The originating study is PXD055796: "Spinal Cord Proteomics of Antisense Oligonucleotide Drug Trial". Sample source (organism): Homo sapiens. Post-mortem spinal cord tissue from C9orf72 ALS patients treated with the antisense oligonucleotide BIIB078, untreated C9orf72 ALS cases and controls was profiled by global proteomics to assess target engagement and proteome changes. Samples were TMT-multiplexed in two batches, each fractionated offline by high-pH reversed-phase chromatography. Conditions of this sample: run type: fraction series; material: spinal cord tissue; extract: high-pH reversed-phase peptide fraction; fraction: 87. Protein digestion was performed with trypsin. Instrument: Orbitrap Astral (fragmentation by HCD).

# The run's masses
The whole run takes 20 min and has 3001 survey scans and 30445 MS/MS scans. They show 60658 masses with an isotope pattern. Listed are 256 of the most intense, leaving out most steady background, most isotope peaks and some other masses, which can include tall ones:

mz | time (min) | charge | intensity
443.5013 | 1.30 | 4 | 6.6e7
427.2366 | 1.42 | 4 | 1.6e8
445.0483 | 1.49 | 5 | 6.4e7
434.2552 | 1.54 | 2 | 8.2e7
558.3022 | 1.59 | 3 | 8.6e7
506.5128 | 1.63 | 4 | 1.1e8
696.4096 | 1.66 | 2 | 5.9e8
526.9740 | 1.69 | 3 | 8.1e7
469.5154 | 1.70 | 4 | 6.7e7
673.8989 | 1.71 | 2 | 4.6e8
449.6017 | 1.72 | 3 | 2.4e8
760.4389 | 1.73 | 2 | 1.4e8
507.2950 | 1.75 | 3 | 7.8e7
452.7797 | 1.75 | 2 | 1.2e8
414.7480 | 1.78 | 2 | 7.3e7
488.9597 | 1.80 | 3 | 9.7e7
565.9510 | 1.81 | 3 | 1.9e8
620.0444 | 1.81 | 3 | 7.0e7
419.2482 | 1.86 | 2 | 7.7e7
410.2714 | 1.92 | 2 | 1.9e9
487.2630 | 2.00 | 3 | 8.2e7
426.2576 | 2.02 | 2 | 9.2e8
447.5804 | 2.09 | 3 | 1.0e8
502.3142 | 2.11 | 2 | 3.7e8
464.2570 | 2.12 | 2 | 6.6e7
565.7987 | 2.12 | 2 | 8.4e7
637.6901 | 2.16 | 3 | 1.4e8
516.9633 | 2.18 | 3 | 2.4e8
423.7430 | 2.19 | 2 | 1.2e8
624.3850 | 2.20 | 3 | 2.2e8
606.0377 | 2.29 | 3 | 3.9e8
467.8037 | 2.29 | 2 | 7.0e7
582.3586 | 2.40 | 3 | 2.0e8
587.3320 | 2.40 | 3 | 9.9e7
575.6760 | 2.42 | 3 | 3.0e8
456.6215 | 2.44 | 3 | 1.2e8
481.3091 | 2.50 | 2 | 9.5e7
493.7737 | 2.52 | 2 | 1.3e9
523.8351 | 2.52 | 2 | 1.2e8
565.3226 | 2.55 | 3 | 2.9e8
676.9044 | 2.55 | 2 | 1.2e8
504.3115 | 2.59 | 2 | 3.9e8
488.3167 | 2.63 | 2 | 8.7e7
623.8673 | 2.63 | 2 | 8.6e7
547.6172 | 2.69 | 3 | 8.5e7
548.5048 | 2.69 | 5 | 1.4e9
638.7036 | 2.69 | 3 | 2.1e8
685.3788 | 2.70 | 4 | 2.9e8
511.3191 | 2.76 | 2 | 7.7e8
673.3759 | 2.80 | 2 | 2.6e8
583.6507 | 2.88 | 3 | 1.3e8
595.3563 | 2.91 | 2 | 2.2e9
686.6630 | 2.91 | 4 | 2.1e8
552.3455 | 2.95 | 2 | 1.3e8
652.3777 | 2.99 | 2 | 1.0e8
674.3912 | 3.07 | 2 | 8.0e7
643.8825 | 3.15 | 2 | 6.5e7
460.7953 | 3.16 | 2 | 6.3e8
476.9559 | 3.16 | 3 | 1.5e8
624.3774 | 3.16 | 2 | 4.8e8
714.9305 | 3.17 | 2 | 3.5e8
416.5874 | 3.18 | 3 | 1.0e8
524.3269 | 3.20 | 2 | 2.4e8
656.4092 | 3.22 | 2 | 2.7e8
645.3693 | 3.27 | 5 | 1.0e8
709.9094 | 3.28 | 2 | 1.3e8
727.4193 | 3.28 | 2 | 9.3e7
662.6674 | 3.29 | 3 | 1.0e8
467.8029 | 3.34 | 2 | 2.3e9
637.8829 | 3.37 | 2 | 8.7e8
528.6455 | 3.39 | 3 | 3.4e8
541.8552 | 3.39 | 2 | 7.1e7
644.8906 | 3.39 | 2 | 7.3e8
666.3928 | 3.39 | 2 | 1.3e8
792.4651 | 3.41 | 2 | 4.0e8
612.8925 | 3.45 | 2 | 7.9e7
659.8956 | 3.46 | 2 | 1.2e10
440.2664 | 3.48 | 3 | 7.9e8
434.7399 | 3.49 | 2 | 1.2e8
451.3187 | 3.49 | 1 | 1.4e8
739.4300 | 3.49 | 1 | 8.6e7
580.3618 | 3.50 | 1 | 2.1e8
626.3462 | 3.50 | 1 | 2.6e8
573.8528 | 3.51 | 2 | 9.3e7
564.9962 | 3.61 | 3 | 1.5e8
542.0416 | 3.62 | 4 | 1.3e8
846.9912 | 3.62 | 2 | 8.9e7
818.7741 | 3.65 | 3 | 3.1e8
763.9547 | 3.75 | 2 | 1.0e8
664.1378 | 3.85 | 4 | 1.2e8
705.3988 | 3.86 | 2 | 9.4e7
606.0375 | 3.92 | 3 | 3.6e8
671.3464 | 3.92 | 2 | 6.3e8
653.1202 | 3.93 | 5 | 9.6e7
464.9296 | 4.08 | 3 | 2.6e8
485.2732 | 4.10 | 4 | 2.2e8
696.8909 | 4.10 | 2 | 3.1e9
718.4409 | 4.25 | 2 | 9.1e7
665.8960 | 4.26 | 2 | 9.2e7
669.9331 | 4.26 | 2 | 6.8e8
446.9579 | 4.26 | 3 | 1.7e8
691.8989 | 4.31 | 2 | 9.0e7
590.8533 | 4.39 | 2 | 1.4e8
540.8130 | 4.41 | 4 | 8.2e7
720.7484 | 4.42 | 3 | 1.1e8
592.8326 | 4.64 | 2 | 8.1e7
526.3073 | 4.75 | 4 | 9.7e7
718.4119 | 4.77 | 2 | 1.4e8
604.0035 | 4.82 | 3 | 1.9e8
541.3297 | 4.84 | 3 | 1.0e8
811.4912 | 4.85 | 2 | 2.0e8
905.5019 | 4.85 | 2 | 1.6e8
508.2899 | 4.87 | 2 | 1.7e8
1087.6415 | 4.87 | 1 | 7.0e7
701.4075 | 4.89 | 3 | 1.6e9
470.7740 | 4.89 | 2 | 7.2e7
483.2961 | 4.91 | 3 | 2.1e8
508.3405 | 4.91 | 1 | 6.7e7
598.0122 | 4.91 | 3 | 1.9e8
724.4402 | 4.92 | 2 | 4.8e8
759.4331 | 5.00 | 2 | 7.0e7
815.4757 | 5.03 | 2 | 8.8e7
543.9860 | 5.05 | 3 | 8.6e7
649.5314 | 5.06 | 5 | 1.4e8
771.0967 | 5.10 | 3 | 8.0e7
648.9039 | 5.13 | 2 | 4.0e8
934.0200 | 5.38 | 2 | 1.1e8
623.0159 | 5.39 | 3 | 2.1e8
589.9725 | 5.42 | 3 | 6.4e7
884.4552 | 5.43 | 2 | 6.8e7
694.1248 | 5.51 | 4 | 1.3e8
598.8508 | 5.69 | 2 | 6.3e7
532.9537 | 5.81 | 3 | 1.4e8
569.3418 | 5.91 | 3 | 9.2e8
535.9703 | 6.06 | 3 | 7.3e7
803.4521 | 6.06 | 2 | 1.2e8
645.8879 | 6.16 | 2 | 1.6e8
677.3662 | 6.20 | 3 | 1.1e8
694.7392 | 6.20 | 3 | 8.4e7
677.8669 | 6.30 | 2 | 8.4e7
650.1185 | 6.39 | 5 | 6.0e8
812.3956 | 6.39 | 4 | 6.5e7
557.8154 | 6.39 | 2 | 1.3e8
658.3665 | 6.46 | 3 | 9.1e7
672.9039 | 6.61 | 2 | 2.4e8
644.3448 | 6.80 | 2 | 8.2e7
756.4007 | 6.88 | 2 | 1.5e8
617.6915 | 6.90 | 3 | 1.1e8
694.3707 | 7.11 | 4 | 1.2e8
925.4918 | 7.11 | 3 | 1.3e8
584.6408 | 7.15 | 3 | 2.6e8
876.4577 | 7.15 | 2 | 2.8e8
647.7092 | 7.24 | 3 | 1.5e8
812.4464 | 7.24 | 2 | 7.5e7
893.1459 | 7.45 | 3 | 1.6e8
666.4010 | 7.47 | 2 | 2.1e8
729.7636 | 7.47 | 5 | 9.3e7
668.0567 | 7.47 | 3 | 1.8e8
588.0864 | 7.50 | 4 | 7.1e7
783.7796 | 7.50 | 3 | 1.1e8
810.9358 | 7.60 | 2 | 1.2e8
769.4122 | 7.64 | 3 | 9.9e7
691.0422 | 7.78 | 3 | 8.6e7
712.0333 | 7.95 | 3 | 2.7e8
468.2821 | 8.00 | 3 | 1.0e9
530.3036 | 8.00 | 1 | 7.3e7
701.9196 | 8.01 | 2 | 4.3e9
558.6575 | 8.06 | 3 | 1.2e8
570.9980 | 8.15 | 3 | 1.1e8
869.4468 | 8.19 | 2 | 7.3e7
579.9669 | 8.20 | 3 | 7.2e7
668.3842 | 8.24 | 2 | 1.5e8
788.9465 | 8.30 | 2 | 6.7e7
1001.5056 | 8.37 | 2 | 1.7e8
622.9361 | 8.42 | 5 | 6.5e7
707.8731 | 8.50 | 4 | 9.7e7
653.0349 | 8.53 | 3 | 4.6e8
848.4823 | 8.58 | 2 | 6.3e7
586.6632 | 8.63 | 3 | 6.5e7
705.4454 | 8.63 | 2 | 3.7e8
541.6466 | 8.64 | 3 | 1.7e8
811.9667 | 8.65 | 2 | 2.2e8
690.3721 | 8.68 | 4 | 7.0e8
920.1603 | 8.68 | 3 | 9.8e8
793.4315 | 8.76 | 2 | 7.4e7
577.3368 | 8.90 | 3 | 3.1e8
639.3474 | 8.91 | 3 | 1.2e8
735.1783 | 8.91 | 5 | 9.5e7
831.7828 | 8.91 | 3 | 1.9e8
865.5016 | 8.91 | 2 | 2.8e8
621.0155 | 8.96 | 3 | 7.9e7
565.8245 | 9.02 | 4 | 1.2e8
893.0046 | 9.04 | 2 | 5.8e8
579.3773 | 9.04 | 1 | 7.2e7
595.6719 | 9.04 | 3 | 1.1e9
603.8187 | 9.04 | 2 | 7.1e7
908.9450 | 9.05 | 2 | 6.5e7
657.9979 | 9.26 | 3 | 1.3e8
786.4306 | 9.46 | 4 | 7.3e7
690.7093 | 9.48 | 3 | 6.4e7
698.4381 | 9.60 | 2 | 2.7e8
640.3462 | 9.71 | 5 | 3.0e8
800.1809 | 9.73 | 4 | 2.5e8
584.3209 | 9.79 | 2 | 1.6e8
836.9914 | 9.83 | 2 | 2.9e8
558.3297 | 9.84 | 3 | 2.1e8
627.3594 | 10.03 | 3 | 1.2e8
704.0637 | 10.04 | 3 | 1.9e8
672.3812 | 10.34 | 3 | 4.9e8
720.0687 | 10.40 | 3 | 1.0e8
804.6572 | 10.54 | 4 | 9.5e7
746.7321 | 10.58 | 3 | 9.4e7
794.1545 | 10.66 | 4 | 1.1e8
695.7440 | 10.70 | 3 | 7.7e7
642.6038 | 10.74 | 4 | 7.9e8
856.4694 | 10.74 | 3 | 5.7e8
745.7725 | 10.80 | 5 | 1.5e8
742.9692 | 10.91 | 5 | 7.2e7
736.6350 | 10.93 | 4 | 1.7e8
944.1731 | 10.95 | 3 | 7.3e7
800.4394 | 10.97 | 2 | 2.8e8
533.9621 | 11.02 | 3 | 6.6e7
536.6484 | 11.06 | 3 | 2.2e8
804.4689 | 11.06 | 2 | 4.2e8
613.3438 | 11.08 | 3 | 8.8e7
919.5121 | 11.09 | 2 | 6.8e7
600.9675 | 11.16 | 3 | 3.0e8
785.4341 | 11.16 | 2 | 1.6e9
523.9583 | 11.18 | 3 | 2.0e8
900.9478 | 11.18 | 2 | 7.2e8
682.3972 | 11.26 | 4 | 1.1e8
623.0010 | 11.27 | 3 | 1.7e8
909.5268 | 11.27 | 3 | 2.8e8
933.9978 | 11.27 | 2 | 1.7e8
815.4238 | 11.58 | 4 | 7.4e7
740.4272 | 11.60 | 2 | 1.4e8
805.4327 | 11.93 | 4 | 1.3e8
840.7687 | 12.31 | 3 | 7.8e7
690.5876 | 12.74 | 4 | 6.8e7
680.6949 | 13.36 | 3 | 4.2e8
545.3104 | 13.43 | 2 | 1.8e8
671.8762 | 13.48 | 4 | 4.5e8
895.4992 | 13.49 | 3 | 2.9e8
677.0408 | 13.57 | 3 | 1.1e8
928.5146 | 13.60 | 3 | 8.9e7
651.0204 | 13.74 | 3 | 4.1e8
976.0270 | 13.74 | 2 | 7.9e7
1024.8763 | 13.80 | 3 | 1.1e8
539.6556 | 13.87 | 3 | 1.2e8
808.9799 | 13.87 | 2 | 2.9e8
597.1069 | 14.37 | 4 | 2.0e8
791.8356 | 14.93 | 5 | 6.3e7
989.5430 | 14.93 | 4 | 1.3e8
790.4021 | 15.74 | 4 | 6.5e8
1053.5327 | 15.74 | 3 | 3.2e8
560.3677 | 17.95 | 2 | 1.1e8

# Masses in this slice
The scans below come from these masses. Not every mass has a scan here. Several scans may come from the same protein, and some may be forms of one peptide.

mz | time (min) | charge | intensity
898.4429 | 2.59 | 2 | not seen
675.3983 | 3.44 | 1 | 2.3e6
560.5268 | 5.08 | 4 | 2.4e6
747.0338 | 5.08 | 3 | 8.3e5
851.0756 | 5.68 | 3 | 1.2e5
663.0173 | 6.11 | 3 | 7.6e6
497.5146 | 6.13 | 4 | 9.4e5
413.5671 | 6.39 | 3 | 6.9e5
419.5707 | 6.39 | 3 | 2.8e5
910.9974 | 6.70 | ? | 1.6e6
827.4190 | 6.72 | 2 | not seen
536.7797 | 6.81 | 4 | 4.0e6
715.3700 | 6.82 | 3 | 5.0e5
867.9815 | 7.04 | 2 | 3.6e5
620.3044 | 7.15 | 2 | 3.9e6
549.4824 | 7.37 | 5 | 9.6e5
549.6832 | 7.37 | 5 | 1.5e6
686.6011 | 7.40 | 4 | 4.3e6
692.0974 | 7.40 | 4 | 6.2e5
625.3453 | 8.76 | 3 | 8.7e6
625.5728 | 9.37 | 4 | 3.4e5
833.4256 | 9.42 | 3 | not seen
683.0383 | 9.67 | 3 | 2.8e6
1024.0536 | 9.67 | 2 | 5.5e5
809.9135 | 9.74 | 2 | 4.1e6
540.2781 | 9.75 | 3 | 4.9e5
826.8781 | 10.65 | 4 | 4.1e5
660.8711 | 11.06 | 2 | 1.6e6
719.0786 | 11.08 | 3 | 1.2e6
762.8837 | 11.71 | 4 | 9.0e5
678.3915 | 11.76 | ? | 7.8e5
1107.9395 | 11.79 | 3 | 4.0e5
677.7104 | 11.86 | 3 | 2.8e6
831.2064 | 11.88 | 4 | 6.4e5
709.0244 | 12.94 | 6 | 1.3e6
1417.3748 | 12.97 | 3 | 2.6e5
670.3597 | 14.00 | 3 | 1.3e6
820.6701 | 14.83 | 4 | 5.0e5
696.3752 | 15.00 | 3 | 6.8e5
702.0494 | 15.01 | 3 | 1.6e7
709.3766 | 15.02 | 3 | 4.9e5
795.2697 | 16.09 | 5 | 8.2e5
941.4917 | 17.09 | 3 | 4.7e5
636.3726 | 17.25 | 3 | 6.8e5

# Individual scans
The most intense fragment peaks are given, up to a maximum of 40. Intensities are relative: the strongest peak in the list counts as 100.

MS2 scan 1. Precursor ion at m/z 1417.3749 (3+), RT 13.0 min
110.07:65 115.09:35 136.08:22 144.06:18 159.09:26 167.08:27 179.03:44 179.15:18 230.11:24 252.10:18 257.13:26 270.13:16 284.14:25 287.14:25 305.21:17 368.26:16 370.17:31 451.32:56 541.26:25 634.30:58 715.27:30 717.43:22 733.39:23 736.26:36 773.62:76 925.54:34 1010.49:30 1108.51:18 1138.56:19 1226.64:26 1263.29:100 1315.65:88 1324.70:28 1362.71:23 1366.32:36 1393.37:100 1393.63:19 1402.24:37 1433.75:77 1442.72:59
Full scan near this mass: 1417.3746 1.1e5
Shortlist: {"(+304.21)-HQYYNQEWTLWDRFEVQGLQPNGEEMTLK(+304.21) at M+2": "tentative"}
Ions assigned:
H immonium: 110.07
Y immonium: 136.08
W immonium: 159.09
cleaved tag: 305.21
y1: 451.32
b7++: 634.30
b3: 733.39
y5: 925.54
b5: 1010.49
b6: 1138.56

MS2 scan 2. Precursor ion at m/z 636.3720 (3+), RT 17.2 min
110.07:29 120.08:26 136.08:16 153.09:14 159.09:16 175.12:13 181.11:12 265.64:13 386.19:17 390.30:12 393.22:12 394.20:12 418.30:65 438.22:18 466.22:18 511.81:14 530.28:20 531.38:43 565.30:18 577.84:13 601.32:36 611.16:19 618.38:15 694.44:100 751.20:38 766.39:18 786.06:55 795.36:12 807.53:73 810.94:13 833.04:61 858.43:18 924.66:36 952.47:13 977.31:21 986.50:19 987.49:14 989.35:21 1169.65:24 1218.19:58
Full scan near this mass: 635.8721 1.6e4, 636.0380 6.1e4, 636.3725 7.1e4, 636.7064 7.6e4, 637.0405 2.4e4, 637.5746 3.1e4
Shortlist: {"(+304.21)-ILYLIQAWAHAFR at M+1": "firm"}
Ions assigned:
H immonium: 110.07
F immonium: 120.08
Y immonium: 136.08
W immonium: 159.09
y1: 175.12
y4++: 265.64
a1: 390.30
y3: 393.22
y6++: 394.20
b1: 418.30
int(AWAH): 466.22
y4: 530.28
b2: 531.38
y5: 601.32
b3: 694.44
b4: 807.53
y7: 858.43
y8: 986.50

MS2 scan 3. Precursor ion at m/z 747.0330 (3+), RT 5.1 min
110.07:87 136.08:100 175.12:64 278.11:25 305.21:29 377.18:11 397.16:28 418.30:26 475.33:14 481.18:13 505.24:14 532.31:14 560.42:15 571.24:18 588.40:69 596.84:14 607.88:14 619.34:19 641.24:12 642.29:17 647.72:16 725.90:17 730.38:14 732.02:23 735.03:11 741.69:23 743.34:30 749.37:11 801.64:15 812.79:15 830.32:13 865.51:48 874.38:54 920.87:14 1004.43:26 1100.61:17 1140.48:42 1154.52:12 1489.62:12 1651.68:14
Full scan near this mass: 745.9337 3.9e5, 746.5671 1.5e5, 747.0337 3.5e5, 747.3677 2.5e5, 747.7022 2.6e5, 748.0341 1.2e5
Shortlist: {"(+304.21)-IGLYNYAHEMTHGASDR": "firm"}
Ions assigned:
H immonium: 110.07
Y immonium: 136.08
y1: 175.12
int(YN): 278.11
cleaved tag: 305.21
y3: 377.18
b1: 418.30
y5: 505.24
b3: 588.40
y6: 642.29
y7: 743.34
b5: 865.51
y8: 874.38
y10: 1140.48
y14: 1651.68

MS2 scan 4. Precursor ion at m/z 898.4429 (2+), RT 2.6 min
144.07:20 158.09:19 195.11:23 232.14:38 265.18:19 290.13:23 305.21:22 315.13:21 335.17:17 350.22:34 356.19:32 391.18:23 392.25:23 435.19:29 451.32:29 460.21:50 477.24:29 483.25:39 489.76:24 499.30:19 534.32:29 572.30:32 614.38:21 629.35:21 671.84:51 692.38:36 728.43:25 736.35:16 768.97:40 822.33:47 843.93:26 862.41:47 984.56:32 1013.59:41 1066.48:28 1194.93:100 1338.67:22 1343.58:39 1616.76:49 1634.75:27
Shortlist: {"(+304.21)-SVFM(+15.99)SSTTSASGTGR": "good"}
Ions assigned:
y1-NH3: 158.09
y2: 232.14
cleaved tag: 305.21
b1: 392.25
y5-NH3: 460.21
y5: 477.24
y8: 736.35

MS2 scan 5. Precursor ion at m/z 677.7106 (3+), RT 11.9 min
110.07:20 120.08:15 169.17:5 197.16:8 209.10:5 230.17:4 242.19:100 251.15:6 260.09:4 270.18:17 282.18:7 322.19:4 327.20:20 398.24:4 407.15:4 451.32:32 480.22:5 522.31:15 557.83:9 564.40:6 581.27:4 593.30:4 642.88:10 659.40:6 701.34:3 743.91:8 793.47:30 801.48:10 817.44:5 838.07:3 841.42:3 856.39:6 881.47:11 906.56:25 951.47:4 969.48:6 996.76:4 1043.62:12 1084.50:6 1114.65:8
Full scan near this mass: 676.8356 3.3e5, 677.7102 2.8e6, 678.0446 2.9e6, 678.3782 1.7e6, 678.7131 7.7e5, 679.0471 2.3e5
Shortlist: unassigned

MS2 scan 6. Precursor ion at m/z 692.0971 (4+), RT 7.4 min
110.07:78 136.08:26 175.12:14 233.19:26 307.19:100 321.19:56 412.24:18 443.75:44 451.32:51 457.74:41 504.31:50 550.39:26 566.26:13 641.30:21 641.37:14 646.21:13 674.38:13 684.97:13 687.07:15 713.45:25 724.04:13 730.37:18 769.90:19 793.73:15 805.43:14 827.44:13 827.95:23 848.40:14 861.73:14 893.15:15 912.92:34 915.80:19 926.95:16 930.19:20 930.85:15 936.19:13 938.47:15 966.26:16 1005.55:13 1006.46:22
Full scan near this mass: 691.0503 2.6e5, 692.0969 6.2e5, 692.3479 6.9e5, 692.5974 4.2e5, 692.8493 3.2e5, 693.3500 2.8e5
Shortlist: {"(+304.21)-QAHLC(+57.02)VLASNC(+57.02)DEPMYVK(+304.21) + a sodium ion in place of a proton (+21.982 Da) (site open)": "good"}
Ions assigned:
H immonium: 110.07
Y immonium: 136.08
b3++: 321.19
y1: 451.32
b5++: 457.74
b2: 504.31
y2: 550.39
b3: 641.37
y3: 713.45
b12++: 848.40
b13++: 912.92
y14++: 1006.46

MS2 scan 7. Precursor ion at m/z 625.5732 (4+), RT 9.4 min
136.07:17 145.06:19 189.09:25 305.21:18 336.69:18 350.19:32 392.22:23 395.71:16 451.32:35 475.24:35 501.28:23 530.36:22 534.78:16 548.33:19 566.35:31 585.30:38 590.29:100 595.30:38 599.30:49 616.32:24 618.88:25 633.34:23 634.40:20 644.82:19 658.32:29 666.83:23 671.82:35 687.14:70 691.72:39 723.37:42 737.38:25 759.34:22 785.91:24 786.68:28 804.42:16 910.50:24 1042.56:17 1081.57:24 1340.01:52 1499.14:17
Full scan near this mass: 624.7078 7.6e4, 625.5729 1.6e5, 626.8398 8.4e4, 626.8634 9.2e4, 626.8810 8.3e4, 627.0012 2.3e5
Shortlist: {"(+304.21)-ASFSHDFTYLVSGSEDK(+304.21) at M+1": "fair"}
Ions assigned:
cleaved tag: 305.21
y1: 451.32
b6++: 475.24
y2-H2O: 548.33
y2: 566.35
b8-H2O++: 590.29
b8++: 599.30
b9-H2O++: 671.82
b10++: 737.38

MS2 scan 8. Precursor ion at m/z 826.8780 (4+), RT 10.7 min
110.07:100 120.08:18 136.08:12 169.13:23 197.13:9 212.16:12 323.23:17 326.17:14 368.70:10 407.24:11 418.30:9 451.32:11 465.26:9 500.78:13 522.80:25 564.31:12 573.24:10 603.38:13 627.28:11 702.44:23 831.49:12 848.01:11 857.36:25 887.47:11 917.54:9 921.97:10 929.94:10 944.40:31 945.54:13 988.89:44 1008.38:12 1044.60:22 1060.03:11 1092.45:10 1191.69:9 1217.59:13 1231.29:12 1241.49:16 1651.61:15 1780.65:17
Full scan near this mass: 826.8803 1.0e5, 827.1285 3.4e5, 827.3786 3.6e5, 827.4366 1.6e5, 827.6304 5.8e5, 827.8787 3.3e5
Shortlist: {"(+304.21)-LANVENVFHPVEC(+57.02)SYC(+57.02)HSESMMGFR": "firm"}
Ions assigned:
H immonium: 110.07
F immonium: 120.08
Y immonium: 136.08
int(PV-CO): 169.13
int(PV): 197.13
int(PVE): 326.17
b1: 418.30
int(PVEC(+57.02)S): 573.24
b3: 603.38
b4: 702.44
b5: 831.49
y7: 857.36
a6: 917.54
y8: 944.40
b6: 945.54
y16++: 988.89
b7: 1044.60
y10: 1241.49
y13: 1651.61
y14: 1780.65

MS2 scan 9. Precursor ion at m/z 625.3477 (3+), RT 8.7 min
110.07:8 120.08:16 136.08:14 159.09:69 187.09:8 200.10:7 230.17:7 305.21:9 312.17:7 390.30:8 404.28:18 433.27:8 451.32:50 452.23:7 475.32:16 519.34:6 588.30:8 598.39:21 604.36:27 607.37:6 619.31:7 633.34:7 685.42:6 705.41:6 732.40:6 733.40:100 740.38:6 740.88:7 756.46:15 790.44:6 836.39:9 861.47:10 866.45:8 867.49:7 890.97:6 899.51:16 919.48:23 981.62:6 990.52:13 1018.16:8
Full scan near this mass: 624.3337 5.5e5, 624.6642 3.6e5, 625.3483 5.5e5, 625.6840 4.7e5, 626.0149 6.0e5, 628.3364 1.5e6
Shortlist: {"(+304.21)-VAEEWAQGTFK(+304.21)": "firm"}
Ions assigned:
F immonium: 120.08
W immonium: 159.09
int(AQ): 200.10
cleaved tag: 305.21
b1: 404.28
y1: 451.32
b2: 475.32
y2: 598.39
b3: 604.36
a4: 705.41
b4: 733.40
y4: 756.46
y5-NH3: 867.49
b5: 919.48
b6: 990.52

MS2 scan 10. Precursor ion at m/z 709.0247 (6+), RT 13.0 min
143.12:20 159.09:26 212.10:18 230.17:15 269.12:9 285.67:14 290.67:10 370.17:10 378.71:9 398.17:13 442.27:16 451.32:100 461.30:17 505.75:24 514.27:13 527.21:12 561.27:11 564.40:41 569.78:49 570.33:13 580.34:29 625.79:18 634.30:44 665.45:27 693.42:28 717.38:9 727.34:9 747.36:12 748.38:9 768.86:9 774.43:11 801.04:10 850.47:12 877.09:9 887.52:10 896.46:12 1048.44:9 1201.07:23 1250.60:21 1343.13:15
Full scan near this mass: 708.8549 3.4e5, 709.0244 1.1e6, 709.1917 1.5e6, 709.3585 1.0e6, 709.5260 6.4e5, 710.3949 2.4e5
Shortlist: {"(+304.21)-HQYYNQEWTLWDRFEVQGLQPNGEEMTLK(+304.21) at M+1": "good"}
Ions assigned:
W immonium: 159.09
int(PN): 212.10
int(PNG): 269.12
b2++: 285.67
int(PNGE): 398.17
b1: 442.27
y1: 451.32
b5++: 505.75
int(PNGEE): 527.21
b6-NH3++: 561.27
y2: 564.40
b6++: 569.78
b2: 570.33
b7-NH3++: 625.79
b7++: 634.30
y3: 665.45
b8++: 727.34
b9-H2O++: 768.86
b15+++: 801.04
b4: 896.46
b15++: 1201.07
b16++: 1250.60
b18++: 1343.13

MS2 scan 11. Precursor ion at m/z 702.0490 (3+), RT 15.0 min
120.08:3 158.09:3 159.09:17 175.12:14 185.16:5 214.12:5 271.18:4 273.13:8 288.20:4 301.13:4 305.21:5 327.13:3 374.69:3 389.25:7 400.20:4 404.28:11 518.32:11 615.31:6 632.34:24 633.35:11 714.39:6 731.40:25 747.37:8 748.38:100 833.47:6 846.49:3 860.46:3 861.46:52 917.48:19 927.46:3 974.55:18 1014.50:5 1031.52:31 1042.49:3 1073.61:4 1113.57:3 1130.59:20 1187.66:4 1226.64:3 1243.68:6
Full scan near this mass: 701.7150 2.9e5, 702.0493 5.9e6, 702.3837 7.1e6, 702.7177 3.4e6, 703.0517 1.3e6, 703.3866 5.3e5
Shortlist: {"(+304.21)-VNDDIIVNWVNETLR": "firm"}
Ions assigned:
y1-NH3: 158.09
W immonium: 159.09
y1: 175.12
int(VN): 214.12
y2-NH3: 271.18
int(NW-CO): 273.13
y2: 288.20
int(NW): 301.13
cleaved tag: 305.21
y3: 389.25
int(VNW): 400.20
b1: 404.28
b2: 518.32
y5-NH3: 615.31
y5: 632.34
b3: 633.35
y6: 731.40
b4: 748.38
a5: 833.47
b5: 861.46
y7: 917.48
b6: 974.55
y8-NH3: 1014.50
y8: 1031.52
b7: 1073.61
y9-NH3: 1113.57
y9: 1130.59
b8: 1187.66
y10-NH3: 1226.64
y10: 1243.68

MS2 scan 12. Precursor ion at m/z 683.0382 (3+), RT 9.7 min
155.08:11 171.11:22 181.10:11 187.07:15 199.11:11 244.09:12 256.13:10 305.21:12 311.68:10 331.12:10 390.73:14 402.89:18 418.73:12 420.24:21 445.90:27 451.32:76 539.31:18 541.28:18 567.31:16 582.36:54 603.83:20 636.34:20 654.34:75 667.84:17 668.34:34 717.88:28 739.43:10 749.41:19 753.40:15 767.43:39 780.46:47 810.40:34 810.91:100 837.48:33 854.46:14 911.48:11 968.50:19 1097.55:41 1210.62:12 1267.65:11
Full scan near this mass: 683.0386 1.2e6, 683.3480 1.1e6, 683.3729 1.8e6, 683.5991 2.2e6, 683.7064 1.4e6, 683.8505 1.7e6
Shortlist: {"(+304.21)-DFSISGGELGPTMK(+304.21)": "firm"}
Ions assigned:
int(GP): 155.08
int(LG): 171.11
int(PT-H2O): 181.10
int(GE): 187.07
int(PT): 199.11
int(GGE): 244.09
int(GPT): 256.13
cleaved tag: 305.21
int(SGGE): 331.12
y4++: 390.73
b1: 420.24
y1: 451.32
a2: 539.31
b2: 567.31
y2: 582.36
b3-H2O: 636.34
b3: 654.34
a4: 739.43
b4-H2O: 749.41
b4: 767.43
y4: 780.46
y5: 837.48
b5: 854.46
b6: 911.48
b7: 968.50
b8: 1097.55
b9: 1210.62
b10: 1267.65

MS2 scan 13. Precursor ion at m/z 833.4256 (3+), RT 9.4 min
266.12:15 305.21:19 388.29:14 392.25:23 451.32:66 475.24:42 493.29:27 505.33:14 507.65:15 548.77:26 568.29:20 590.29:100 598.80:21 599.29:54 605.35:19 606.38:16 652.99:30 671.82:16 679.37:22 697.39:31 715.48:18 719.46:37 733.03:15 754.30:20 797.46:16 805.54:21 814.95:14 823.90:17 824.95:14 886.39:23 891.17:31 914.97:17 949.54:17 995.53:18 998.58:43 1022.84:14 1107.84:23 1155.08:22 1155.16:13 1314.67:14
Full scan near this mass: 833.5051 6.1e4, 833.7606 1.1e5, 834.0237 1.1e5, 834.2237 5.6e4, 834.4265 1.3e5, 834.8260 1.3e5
Shortlist: {"(+304.21)-ASFSHDFTYLVSGSEDK(+304.21)": "good"}
Ions assigned:
cleaved tag: 305.21
y1: 451.32
b6++: 475.24
b7++: 548.77
b8-H2O++: 590.29
b8++: 599.29
b9-H2O++: 671.82
b4-H2O: 679.37
b4: 697.39

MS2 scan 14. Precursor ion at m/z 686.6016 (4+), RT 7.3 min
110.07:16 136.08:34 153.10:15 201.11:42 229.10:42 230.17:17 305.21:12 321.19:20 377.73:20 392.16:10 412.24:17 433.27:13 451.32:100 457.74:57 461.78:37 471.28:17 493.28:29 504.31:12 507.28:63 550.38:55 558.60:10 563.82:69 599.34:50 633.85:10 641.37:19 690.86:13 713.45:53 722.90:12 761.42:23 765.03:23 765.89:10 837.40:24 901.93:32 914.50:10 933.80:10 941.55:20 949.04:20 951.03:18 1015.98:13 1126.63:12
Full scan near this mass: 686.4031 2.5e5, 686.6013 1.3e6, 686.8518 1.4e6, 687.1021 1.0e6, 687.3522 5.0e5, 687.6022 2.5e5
Relative to scan 6, this peptide measures about 21.98 Da lighter. The peaks in common include that scan's b2, b3, b3++, b5++, y1, y2 and y3. Shifted by that mass, divided by the ion's charge: that scan's b12++ to 837.40, b13++ to 901.93.
Shortlist: {"(+304.21)-QAHLC(+57.02)VLASNC(+57.02)DEPMYVK(+304.21)": "firm"}
Ions assigned:
H immonium: 110.07
Y immonium: 136.08
int(PM-CO): 201.11
int(PM): 229.10
cleaved tag: 305.21
b3++: 321.19
b4++: 377.73
int(PMY): 392.16
b1: 433.27
y1: 451.32
b5++: 457.74
b2: 504.31
b6++: 507.28
y2: 550.38
b7++: 563.82
b8++: 599.34
b9-H2O++: 633.85
b3: 641.37
y3: 713.45
b12++: 837.40
b13++: 901.93
y5: 941.55
b15++: 1015.98
b7: 1126.63

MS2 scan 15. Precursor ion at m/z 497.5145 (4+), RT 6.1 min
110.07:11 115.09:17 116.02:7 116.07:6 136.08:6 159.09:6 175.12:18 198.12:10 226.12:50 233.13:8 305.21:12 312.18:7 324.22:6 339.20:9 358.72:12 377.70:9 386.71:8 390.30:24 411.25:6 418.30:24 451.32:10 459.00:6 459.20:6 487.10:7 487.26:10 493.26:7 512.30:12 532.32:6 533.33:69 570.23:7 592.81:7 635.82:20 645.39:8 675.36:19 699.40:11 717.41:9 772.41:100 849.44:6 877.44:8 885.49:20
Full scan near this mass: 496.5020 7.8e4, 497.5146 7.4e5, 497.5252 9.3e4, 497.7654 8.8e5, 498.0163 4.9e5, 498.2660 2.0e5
Shortlist: {"(+304.21)-IDPSC(+57.02)PQLPYTVHR": "firm"}
Ions assigned:
H immonium: 110.07
Y immonium: 136.08
y1: 175.12
int(PQ-CO): 198.12
int(PQ): 226.12
cleaved tag: 305.21
y2: 312.18
int(PQL): 339.20
y6-H2O++: 377.70
y6++: 386.71
a1: 390.30
y3: 411.25
b1: 418.30
p-NH3++++: 493.26
y4: 512.30
b2: 533.33
int(PSC(+57.02)PQ): 570.23
y10++: 635.82
y5: 675.36
b4-H2O: 699.40
b4: 717.41
y6: 772.41
a5: 849.44
b5: 877.44
y7: 885.49

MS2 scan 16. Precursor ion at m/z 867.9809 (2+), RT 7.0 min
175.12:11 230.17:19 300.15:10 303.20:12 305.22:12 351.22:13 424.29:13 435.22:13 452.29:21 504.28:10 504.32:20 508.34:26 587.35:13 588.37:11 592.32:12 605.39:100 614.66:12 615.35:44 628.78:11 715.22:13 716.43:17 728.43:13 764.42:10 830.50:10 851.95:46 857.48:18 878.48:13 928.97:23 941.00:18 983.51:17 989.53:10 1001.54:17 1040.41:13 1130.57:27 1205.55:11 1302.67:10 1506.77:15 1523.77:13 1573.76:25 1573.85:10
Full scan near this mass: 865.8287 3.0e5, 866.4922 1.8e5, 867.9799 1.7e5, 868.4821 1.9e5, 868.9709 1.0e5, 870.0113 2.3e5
Shortlist: {"(+304.21)-FYIEGSEPGK(+304.21)": "firm"}
Ions assigned:
int(IEG): 300.15
cleaved tag: 305.22
a1: 424.29
b1: 452.29
y7++: 504.28
y2: 508.34
a2: 587.35
y3-NH3: 588.37
y3: 605.39
b2: 615.35
y4-H2O: 716.43
b3: 728.43
b4: 857.48
y6: 878.48
b6-H2O: 983.51
y7-H2O: 989.53
b6: 1001.54
b7: 1130.57

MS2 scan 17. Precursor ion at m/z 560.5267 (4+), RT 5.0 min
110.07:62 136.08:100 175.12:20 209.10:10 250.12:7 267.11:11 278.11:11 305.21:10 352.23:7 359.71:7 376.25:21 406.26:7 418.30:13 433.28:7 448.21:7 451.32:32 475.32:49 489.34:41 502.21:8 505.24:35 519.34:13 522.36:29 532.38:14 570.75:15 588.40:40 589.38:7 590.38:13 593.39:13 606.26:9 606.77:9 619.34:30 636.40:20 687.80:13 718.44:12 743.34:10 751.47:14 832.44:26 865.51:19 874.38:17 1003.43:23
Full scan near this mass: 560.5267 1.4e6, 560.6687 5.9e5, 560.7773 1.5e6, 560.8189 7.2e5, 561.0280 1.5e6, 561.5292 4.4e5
Same neutral mass as scan 3, in a different charge state and at about the same time. Recurring here: that scan's b1, b3, b5, y1, y5, y7 and y8.
Shortlist: {"(+304.21)-IGLYNYAHEMTHGASDR": "firm"}
Ions assigned:
H immonium: 110.07
Y immonium: 136.08
y1: 175.12
int(AH): 209.10
int(YN-CO): 250.12
int(HE): 267.11
int(YN): 278.11
cleaved tag: 305.21
b1: 418.30
y4: 448.21
b2: 475.32
y9++: 502.21
y5: 505.24
y10++: 570.75
b3: 588.40
y11++: 606.26
y11++ M+1: 606.77
y12++: 687.80
y7: 743.34
b4: 751.47
b5: 865.51
y8: 874.38
y9: 1003.43

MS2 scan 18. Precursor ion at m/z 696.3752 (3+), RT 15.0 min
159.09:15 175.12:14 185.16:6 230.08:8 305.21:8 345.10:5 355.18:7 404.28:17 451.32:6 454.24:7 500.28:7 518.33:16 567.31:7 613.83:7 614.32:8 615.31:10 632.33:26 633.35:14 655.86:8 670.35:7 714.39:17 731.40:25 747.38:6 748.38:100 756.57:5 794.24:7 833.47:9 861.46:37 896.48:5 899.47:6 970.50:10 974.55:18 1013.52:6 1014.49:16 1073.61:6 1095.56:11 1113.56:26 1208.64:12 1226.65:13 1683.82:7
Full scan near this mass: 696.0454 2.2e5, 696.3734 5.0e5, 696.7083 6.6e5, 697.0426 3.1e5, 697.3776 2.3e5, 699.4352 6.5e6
Against scan 11, this peptide measures about 17.02 Da lighter. Recurring here: scan 11's b3, b4, b5, b6, b7, y1, y5 and y6. Moved by the same mass: scan 11's y8 to 1014.49, y9 to 1113.56, y10 to 1226.65.
Shortlist: {"(+304.21)-VNDDIIVN(-17.03)WVNETLR": "fair"}
Ions assigned:
W immonium: 159.09
y1: 175.12
int(ND): 230.08
cleaved tag: 305.21
int(NDD): 345.10
b1: 404.28
y4-H2O: 500.28
b2: 518.33
y10++: 613.83
y5-H2O: 614.32
y5-NH3: 615.31
y5: 632.33
b3: 633.35
y6: 731.40
b4: 748.38
a5: 833.47
b5: 861.46
y7-H2O: 899.47
b6: 974.55
y8: 1014.49
b7: 1073.61
y9-H2O: 1095.56
y9: 1113.56
y10-H2O: 1208.64
y10: 1226.65
y14: 1683.82

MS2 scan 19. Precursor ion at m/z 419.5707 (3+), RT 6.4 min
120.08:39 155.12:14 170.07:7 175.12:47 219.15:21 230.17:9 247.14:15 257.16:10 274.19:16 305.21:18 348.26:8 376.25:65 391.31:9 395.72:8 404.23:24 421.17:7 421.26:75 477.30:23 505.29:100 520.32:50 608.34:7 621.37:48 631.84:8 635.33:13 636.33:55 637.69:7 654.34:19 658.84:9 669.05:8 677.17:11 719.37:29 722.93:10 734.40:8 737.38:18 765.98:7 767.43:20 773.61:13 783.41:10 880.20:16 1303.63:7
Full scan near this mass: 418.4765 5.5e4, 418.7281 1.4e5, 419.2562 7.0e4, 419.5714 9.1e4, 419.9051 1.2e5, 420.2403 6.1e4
Shortlist: {"(+304.21)-AEMTVFVR": "firm"}
Ions assigned:
F immonium: 120.08
y1: 175.12
int(VF-CO): 219.15
int(VF): 247.14
y2-NH3: 257.16
y2: 274.19
cleaved tag: 305.21
a1: 348.26
b1: 376.25
y3-NH3: 404.23
y3: 421.26
a2: 477.30
b2: 505.29
y4: 520.32
a3: 608.34
y5: 621.37
b3: 636.33
b4-H2O: 719.37
y6-H2O: 734.40
b4: 737.38

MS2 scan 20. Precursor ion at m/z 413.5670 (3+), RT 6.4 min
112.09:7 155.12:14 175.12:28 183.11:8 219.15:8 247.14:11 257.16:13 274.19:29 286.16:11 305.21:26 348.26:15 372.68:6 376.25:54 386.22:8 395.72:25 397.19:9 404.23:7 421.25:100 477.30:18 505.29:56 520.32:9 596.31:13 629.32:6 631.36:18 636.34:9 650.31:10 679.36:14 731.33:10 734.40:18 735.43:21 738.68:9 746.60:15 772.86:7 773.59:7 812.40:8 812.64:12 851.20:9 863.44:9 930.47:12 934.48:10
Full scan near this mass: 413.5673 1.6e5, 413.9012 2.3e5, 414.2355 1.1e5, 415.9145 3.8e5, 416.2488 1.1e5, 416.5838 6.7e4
Compared with scan 19, the neutral mass is about 18.01 Da lighter. Recurring here: that scan's b1, b2, b3, y1, y2, y3 and y4.
Shortlist: {"(+304.21)-AEMT(-18.01)VFVR": "good"}
Ions assigned:
R-NH3 immonium: 112.09
int(T(-18.01)V-CO): 155.12
y1: 175.12
int(T(-18.01)V): 183.11
int(VF-CO): 219.15
int(VF): 247.14
y2-NH3: 257.16
y2: 274.19
cleaved tag: 305.21
a1: 348.26
b1: 376.25
y3-NH3: 404.23
y3: 421.25
a2: 477.30
b2: 505.29
y4: 520.32
b3: 636.34
y6: 734.40
y7: 863.44

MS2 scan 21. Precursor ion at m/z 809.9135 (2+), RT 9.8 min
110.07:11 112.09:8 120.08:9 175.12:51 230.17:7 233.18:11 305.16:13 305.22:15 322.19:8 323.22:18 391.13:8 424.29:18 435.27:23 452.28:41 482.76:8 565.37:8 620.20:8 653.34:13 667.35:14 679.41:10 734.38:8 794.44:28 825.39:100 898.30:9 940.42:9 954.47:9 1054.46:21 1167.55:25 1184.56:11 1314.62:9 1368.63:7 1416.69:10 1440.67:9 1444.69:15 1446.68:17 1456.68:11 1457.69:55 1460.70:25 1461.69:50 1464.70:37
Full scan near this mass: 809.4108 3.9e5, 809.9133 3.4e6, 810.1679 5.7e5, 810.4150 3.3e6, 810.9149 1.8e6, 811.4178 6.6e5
Shortlist: {"(+304.21)-FINDC(+57.02)TELFR": "firm"}
Ions assigned:
R-NH3 immonium: 112.09
F immonium: 120.08
y1: 175.12
y2-NH3: 305.16
cleaved tag: 305.22
y2: 322.19
int(C(+57.02)TE): 391.13
a1: 424.29
y3: 435.27
b1: 452.28
b2: 565.37
b3: 679.41
b4: 794.44
y6: 825.39
y7: 940.42
b5: 954.47
y8: 1054.46
y9: 1167.55
b7: 1184.56
b9: 1444.69

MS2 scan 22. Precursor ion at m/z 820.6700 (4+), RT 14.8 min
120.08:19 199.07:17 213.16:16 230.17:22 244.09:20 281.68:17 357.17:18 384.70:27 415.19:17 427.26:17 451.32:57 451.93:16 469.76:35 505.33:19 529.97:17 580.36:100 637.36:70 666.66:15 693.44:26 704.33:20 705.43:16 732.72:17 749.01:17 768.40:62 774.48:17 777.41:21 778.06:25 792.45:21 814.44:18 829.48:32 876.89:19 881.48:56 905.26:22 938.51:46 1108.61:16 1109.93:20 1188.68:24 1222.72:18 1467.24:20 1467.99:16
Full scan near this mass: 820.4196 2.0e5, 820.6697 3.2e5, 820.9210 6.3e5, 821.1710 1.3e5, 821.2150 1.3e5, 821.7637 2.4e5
Shortlist: {"(+304.21)-NFAMIGLGC(+57.02)GEGGEIIVTDMDTIEK(+304.21) at M+1": "good"}
Ions assigned:
F immonium: 120.08
int(IV): 213.16
int(GEG): 244.09
y2-H2O++: 281.68
int(GGEI): 357.17
y1: 451.32
y2: 580.36
b3: 637.36
y3: 693.44
b4: 768.40
b5: 881.48
b6: 938.51
b8: 1108.61

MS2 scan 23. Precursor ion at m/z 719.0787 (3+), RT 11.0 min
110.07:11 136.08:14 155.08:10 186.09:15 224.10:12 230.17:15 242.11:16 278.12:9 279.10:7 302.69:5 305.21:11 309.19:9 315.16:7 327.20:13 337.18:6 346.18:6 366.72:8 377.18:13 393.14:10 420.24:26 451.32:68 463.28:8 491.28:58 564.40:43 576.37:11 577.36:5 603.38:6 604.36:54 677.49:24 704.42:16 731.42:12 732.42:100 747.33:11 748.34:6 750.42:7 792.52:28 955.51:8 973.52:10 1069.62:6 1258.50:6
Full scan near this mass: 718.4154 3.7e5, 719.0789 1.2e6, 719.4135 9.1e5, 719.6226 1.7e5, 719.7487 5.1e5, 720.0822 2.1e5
Shortlist: {"(+304.21)-DAIQPGSINYDLLK(+304.21)": "firm"}
Ions assigned:
Y immonium: 136.08
int(PG): 155.08
int(PGS-H2O): 224.10
int(PGS): 242.11
int(NY): 278.12
int(YD): 279.10
cleaved tag: 305.21
int(SIN): 315.16
int(NYD): 393.14
b1: 420.24
y1: 451.32
a2: 463.28
b2: 491.28
y2: 564.40
a3: 576.37
b3: 604.36
y3: 677.49
a4: 704.42
b4: 732.42
y4: 792.52
b7-H2O: 955.51
b7: 973.52
y6: 1069.62

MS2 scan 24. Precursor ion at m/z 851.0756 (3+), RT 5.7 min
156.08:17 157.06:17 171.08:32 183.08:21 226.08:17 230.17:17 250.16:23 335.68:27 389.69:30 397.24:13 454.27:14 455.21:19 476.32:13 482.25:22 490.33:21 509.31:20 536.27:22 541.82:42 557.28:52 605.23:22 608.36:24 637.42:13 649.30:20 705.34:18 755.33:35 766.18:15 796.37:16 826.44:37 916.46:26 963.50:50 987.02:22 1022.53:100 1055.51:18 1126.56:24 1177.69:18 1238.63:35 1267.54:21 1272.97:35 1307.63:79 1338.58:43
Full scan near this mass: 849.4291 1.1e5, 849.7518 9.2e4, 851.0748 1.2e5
Shortlist: {"(+304.21)-GFPYGHLHASNVMLDGDTC(+57.02)R": "good"}
Ions assigned:
b6++: 482.25
b2: 509.31
b5: 826.44
b6: 963.50
y11: 1267.54
y12: 1338.58

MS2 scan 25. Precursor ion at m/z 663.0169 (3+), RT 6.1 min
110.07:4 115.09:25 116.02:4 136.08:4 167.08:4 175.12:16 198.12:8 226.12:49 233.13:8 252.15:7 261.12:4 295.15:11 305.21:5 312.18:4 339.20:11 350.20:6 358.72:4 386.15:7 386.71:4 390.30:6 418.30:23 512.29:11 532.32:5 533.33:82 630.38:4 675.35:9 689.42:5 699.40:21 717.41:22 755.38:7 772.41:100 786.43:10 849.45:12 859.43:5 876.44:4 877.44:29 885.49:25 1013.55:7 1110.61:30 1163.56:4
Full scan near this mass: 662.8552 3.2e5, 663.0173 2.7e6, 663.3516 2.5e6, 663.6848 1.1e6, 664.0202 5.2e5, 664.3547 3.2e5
The same neutral mass as scan 15, in a different charge state and at about the same time. The peaks in common include scan 15's b5, y1, y2, y4, y5, y6, y6++ and y7.
Shortlist: {"(+304.21)-IDPSC(+57.02)PQLPYTVHR": "firm"}
Ions assigned:
H immonium: 110.07
Y immonium: 136.08
y1: 175.12
int(PQ-CO): 198.12
int(PQ): 226.12
int(PY-CO): 233.13
int(PY): 261.12
y2-NH3: 295.15
cleaved tag: 305.21
y2: 312.18
int(PQL): 339.20
int(C(+57.02)PQ): 386.15
y6++: 386.71
a1: 390.30
b1: 418.30
y4: 512.29
b2: 533.33
b3: 630.38
y5: 675.35
a4: 689.42
b4-H2O: 699.40
b4: 717.41
y6-NH3: 755.38
y6: 772.41
a5: 849.45
b5-H2O: 859.43
b5: 877.44
y7: 885.49
y8: 1013.55
y9: 1110.61

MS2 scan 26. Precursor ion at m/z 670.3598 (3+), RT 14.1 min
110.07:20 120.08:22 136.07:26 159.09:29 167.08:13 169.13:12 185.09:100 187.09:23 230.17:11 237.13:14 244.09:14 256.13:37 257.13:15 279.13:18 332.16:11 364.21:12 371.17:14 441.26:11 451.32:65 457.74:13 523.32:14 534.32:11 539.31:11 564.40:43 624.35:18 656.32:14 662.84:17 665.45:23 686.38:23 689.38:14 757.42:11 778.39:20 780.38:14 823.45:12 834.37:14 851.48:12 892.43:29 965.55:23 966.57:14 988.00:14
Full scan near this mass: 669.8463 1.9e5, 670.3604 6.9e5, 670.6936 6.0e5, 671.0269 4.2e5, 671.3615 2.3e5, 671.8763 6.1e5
Shortlist: {"(+42.01)-AAATGPSFWLGNETLK(+304.21)": "good"}
Ions assigned:
F immonium: 120.08
W immonium: 159.09
b2-H2O: 167.08
b2: 185.09
int(NE): 244.09
b3: 256.13
int(PSF): 332.16
y1: 451.32
y2: 564.40
y8-NH3++: 624.35
y3: 665.45
y6: 965.55

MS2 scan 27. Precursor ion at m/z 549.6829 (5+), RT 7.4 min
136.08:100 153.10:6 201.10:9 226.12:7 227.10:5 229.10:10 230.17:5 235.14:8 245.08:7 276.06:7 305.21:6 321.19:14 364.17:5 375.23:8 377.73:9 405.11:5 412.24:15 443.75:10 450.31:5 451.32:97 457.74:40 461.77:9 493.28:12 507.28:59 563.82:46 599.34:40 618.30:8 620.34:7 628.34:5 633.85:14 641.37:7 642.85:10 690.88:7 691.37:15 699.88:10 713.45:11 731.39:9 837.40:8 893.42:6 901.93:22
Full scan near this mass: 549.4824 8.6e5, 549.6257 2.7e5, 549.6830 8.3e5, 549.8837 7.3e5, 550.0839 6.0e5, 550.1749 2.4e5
Shortlist: {"(+304.21)-QAHLC(+57.02)VLASNC(+57.02)DEPMYVK(+304.21) at M+1": "firm"}
Ions assigned:
Y immonium: 136.08
int(PM-CO): 201.10
int(EP): 227.10
int(PM): 229.10
int(DE): 245.08
int(C(+57.02)D): 276.06
cleaved tag: 305.21
b3++: 321.19
b4++: 377.73
int(C(+57.02)DE): 405.11
y1: 451.32
b5++: 457.74
b6++: 507.28
b7++: 563.82
b8++: 599.34
b9-H2O++: 633.85
b3: 641.37
b9++: 642.85
b10-H2O++: 690.88
b10-H2O++ M+1: 691.37
b10++: 699.88
y3: 713.45
b12++: 837.40
b13-NH3++: 893.42
b13++: 901.93

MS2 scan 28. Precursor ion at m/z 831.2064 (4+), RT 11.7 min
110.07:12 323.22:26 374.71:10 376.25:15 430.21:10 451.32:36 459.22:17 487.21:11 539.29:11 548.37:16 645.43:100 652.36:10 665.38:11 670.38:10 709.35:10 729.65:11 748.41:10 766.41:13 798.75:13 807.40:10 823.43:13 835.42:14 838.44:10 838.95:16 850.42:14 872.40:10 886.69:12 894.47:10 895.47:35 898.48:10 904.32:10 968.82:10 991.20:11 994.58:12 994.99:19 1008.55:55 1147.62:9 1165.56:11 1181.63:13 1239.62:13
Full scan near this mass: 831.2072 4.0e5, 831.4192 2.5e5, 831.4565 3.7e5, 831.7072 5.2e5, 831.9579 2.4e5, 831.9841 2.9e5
Shortlist: {"(+304.21)-ATSTTELPPEYLTSPLSQQSQLPPK(+304.21)": "good"}
Ions assigned:
y3++: 323.22
b1: 376.25
y1: 451.32
int(PPEY): 487.21
y2: 548.37
y3: 645.43
b4: 665.38
b5-H2O: 748.41
b6: 895.47
b7: 1008.55

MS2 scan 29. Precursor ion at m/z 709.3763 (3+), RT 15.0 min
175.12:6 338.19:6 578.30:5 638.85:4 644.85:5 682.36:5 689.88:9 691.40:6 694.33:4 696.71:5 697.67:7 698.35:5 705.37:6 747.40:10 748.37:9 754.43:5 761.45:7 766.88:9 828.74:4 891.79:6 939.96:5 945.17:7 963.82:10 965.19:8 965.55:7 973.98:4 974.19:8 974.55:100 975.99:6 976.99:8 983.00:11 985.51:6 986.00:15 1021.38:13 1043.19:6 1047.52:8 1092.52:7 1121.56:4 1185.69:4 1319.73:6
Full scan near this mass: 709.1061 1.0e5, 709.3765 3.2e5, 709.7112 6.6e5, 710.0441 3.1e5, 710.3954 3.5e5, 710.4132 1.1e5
Shortlist: none found

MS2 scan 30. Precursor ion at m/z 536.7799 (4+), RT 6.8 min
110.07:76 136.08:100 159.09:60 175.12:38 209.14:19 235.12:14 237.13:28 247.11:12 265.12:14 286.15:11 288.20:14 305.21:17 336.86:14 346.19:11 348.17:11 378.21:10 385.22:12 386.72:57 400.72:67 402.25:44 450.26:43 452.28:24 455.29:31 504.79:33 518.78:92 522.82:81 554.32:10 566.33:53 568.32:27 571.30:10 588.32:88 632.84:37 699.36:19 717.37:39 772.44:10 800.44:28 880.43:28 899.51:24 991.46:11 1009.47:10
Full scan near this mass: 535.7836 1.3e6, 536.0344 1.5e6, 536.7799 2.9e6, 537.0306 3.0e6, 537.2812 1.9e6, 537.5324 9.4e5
Shortlist: {"(+304.21)-FNPHVHVEYEWNLR": "firm"}
Ions assigned:
H immonium: 110.07
Y immonium: 136.08
W immonium: 159.09
y1: 175.12
int(HV-CO): 209.14
int(PH): 235.12
int(HV): 237.13
y4-NH3++: 286.15
y2: 288.20
cleaved tag: 305.21
b6+++: 346.19
y3-NH3: 385.22
b4++: 400.72
y3: 402.25
b5++: 450.26
b1: 452.28
b6++: 518.78
b2: 566.33
b7++: 568.32
y4-NH3: 571.30
y4: 588.32
b8++: 632.84
y5-H2O: 699.36
y5: 717.37
a4: 772.44
b4: 800.44
y6: 880.43
b5: 899.51
y7-H2O: 991.46
y7: 1009.47

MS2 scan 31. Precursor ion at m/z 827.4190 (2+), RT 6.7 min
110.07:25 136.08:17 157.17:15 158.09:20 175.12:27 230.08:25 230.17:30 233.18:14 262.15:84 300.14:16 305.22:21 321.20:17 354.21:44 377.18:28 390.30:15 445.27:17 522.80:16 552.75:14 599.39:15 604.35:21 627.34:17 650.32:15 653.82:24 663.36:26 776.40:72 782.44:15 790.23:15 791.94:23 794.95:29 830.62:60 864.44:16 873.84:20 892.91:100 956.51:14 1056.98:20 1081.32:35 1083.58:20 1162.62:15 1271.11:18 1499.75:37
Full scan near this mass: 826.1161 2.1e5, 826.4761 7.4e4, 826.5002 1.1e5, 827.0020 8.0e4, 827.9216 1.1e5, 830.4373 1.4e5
Shortlist: {"(+304.21)-GTC(+57.02)WLNIQDSR": "good"}
Ions assigned:
y1-NH3: 158.09
y1: 175.12
y2: 262.15
y3: 377.18
b2-H2O: 445.27

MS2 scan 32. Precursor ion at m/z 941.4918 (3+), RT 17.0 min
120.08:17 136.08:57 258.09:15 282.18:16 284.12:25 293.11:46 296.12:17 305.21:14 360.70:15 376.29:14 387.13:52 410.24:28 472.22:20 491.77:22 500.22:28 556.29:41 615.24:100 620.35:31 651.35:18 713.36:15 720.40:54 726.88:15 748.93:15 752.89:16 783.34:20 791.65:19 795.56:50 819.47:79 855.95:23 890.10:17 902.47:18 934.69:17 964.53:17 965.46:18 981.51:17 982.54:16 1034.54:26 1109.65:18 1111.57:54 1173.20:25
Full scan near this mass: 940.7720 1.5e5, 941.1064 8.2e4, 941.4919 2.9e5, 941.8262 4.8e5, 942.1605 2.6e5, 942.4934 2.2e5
Shortlist: {"(+304.21)-VAMNVYELSSAAGLPC(+57.02)EIDPALVV": "tentative"}
Ions assigned:
Y immonium: 136.08
int(PAL): 282.18
int(DPA): 284.12
cleaved tag: 305.21
a1: 376.29
int(PC(+57.02)E): 387.13
int(LPC(+57.02)E): 500.22
int(PC(+57.02)EID): 615.24
b4: 720.40
b5: 819.47
b6-H2O: 964.53
b6: 982.54
b7: 1111.57

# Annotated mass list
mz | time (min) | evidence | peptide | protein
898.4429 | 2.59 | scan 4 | (+304.21)-SVFM(+15.99)SSTTSASGTGR | UFL1
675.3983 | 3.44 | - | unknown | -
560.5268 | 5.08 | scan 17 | (+304.21)-IGLYNYAHEMTHGASDR | NCKAP1
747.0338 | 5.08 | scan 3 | (+304.21)-IGLYNYAHEMTHGASDR | NCKAP1
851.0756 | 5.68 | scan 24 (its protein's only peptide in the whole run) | (+304.21)-GFPYGHLHASNVMLDGDTC(+57.02)R | PXK (rests on one peptide)
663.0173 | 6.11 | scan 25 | (+304.21)-IDPSC(+57.02)PQLPYTVHR | ACSBG1
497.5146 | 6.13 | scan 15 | (+304.21)-IDPSC(+57.02)PQLPYTVHR | ACSBG1
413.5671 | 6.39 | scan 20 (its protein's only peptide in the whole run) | (+304.21)-AEMT(-18.01)VFVR | HEBP2 (rests on one peptide)
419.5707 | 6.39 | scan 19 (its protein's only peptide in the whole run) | (+304.21)-AEMTVFVR | HEBP2 (rests on one peptide)
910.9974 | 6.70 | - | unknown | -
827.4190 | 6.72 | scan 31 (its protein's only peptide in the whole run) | (+304.21)-GTC(+57.02)WLNIQDSR | FBN2 (rests on one peptide)
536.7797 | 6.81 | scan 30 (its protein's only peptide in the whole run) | (+304.21)-FNPHVHVEYEWNLR | ASAP1 (rests on one peptide)
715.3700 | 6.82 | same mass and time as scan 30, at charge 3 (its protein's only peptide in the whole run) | (+304.21)-FNPHVHVEYEWNLR | ASAP1 (rests on one peptide)
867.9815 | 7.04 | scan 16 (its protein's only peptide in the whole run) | (+304.21)-FYIEGSEPGK(+304.21) | TIMM21 (rests on one peptide)
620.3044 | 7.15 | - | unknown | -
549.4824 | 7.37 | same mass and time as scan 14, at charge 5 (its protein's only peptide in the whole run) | (+304.21)-QAHLC(+57.02)VLASNC(+57.02)DEPMYVK(+304.21) | RPS12 (rests on one peptide)
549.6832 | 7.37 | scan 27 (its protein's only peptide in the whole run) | (+304.21)-QAHLC(+57.02)VLASNC(+57.02)DEPMYVK(+304.21) at M+1 | RPS12 (rests on one peptide)
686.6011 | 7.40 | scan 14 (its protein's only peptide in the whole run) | (+304.21)-QAHLC(+57.02)VLASNC(+57.02)DEPMYVK(+304.21) | RPS12 (rests on one peptide)
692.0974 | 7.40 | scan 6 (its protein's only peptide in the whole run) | (+304.21)-QAHLC(+57.02)VLASNC(+57.02)DEPMYVK(+304.21) with a sodium ion in place of a proton (+21.982 Da) (unlocalised) | RPS12 (rests on one peptide)
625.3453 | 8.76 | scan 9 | (+304.21)-VAEEWAQGTFK(+304.21) | ASL
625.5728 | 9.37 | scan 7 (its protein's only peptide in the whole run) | (+304.21)-ASFSHDFTYLVSGSEDK(+304.21) at M+1 (uncertain) | WDR44, if the peptide is right (rests on one peptide)
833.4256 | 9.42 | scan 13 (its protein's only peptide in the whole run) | (+304.21)-ASFSHDFTYLVSGSEDK(+304.21) | WDR44 (rests on one peptide)
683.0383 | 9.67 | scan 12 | (+304.21)-DFSISGGELGPTMK(+304.21) | ACSBG1
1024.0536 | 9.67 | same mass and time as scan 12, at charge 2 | (+304.21)-DFSISGGELGPTMK(+304.21) | ACSBG1
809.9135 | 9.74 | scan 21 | (+304.21)-FINDC(+57.02)TELFR | UFL1
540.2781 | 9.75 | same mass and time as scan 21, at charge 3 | (+304.21)-FINDC(+57.02)TELFR | UFL1
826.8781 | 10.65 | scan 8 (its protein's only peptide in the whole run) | (+304.21)-LANVENVFHPVEC(+57.02)SYC(+57.02)HSESMMGFR | DTNA (rests on one peptide)
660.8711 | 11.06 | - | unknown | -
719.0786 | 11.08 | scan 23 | (+304.21)-DAIQPGSINYDLLK(+304.21) | LCP1
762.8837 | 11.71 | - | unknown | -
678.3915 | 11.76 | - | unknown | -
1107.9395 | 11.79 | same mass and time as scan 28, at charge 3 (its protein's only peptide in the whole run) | (+304.21)-ATSTTELPPEYLTSPLSQQSQLPPK(+304.21) | HGS (rests on one peptide)
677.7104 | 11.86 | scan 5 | unknown | -
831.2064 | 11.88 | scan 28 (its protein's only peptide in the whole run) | (+304.21)-ATSTTELPPEYLTSPLSQQSQLPPK(+304.21) | HGS (rests on one peptide)
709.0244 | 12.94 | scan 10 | (+304.21)-HQYYNQEWTLWDRFEVQGLQPNGEEMTLK(+304.21) at M+1 | UBA1
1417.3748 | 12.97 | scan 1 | (+304.21)-HQYYNQEWTLWDRFEVQGLQPNGEEMTLK(+304.21) at M+2 (uncertain) | UBA1, if the peptide is right
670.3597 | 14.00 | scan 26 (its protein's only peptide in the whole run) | (+42.01)-AAATGPSFWLGNETLK(+304.21) | PEPD (rests on one peptide)
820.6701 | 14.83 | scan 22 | (+304.21)-NFAMIGLGC(+57.02)GEGGEIIVTDMDTIEK(+304.21) at M+1 | UBA1
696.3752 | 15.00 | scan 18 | (+304.21)-VNDDIIVN(-17.03)WVNETLR (uncertain) | LCP1, if the peptide is right
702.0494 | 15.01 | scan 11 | (+304.21)-VNDDIIVNWVNETLR | LCP1
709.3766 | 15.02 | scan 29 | unknown | -
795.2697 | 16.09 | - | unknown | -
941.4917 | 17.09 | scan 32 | (+304.21)-VAMNVYELSSAAGLPC(+57.02)EIDPALVV (uncertain) | NCKAP1, if the peptide is right
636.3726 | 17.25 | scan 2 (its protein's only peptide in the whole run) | (+304.21)-ILYLIQAWAHAFR at M+1 | HGS (rests on one peptide)

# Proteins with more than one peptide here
- Scans 2 and 28: 2 peptides of Hepatocyte growth factor-regulated tyrosine kinase substrate (HGS, O14964). These scans cover residues 108-120 and 227-251 of its 777 residues.
- Scans 4 and 21: 2 peptides of E3 UFM1-protein ligase 1 (UFL1, O94874). These scans cover residues 368-377 and 519-533 of its 794 residues.
- Scans 10 and 22: 2 peptides of Ubiquitin-like modifier-activating enzyme 1 (UBA1, P22314). These scans cover residues 486-510 and 945-973 of its 1058 residues. Scan 1 may belong here too.
- Scans 11 and 23: 2 peptides of Plastin-2 (LCP1, P13796). These scans cover residues 516-530 and 557-570 of its 627 residues. Scan 18 may belong here too.
- Scans 12, 15 and 25: 2 peptides of Long-chain-fatty-acid--CoA ligase ACSBG1 (ACSBG1, Q96GR2). These scans cover residues 94-107 and 688-701 of its 724 residues.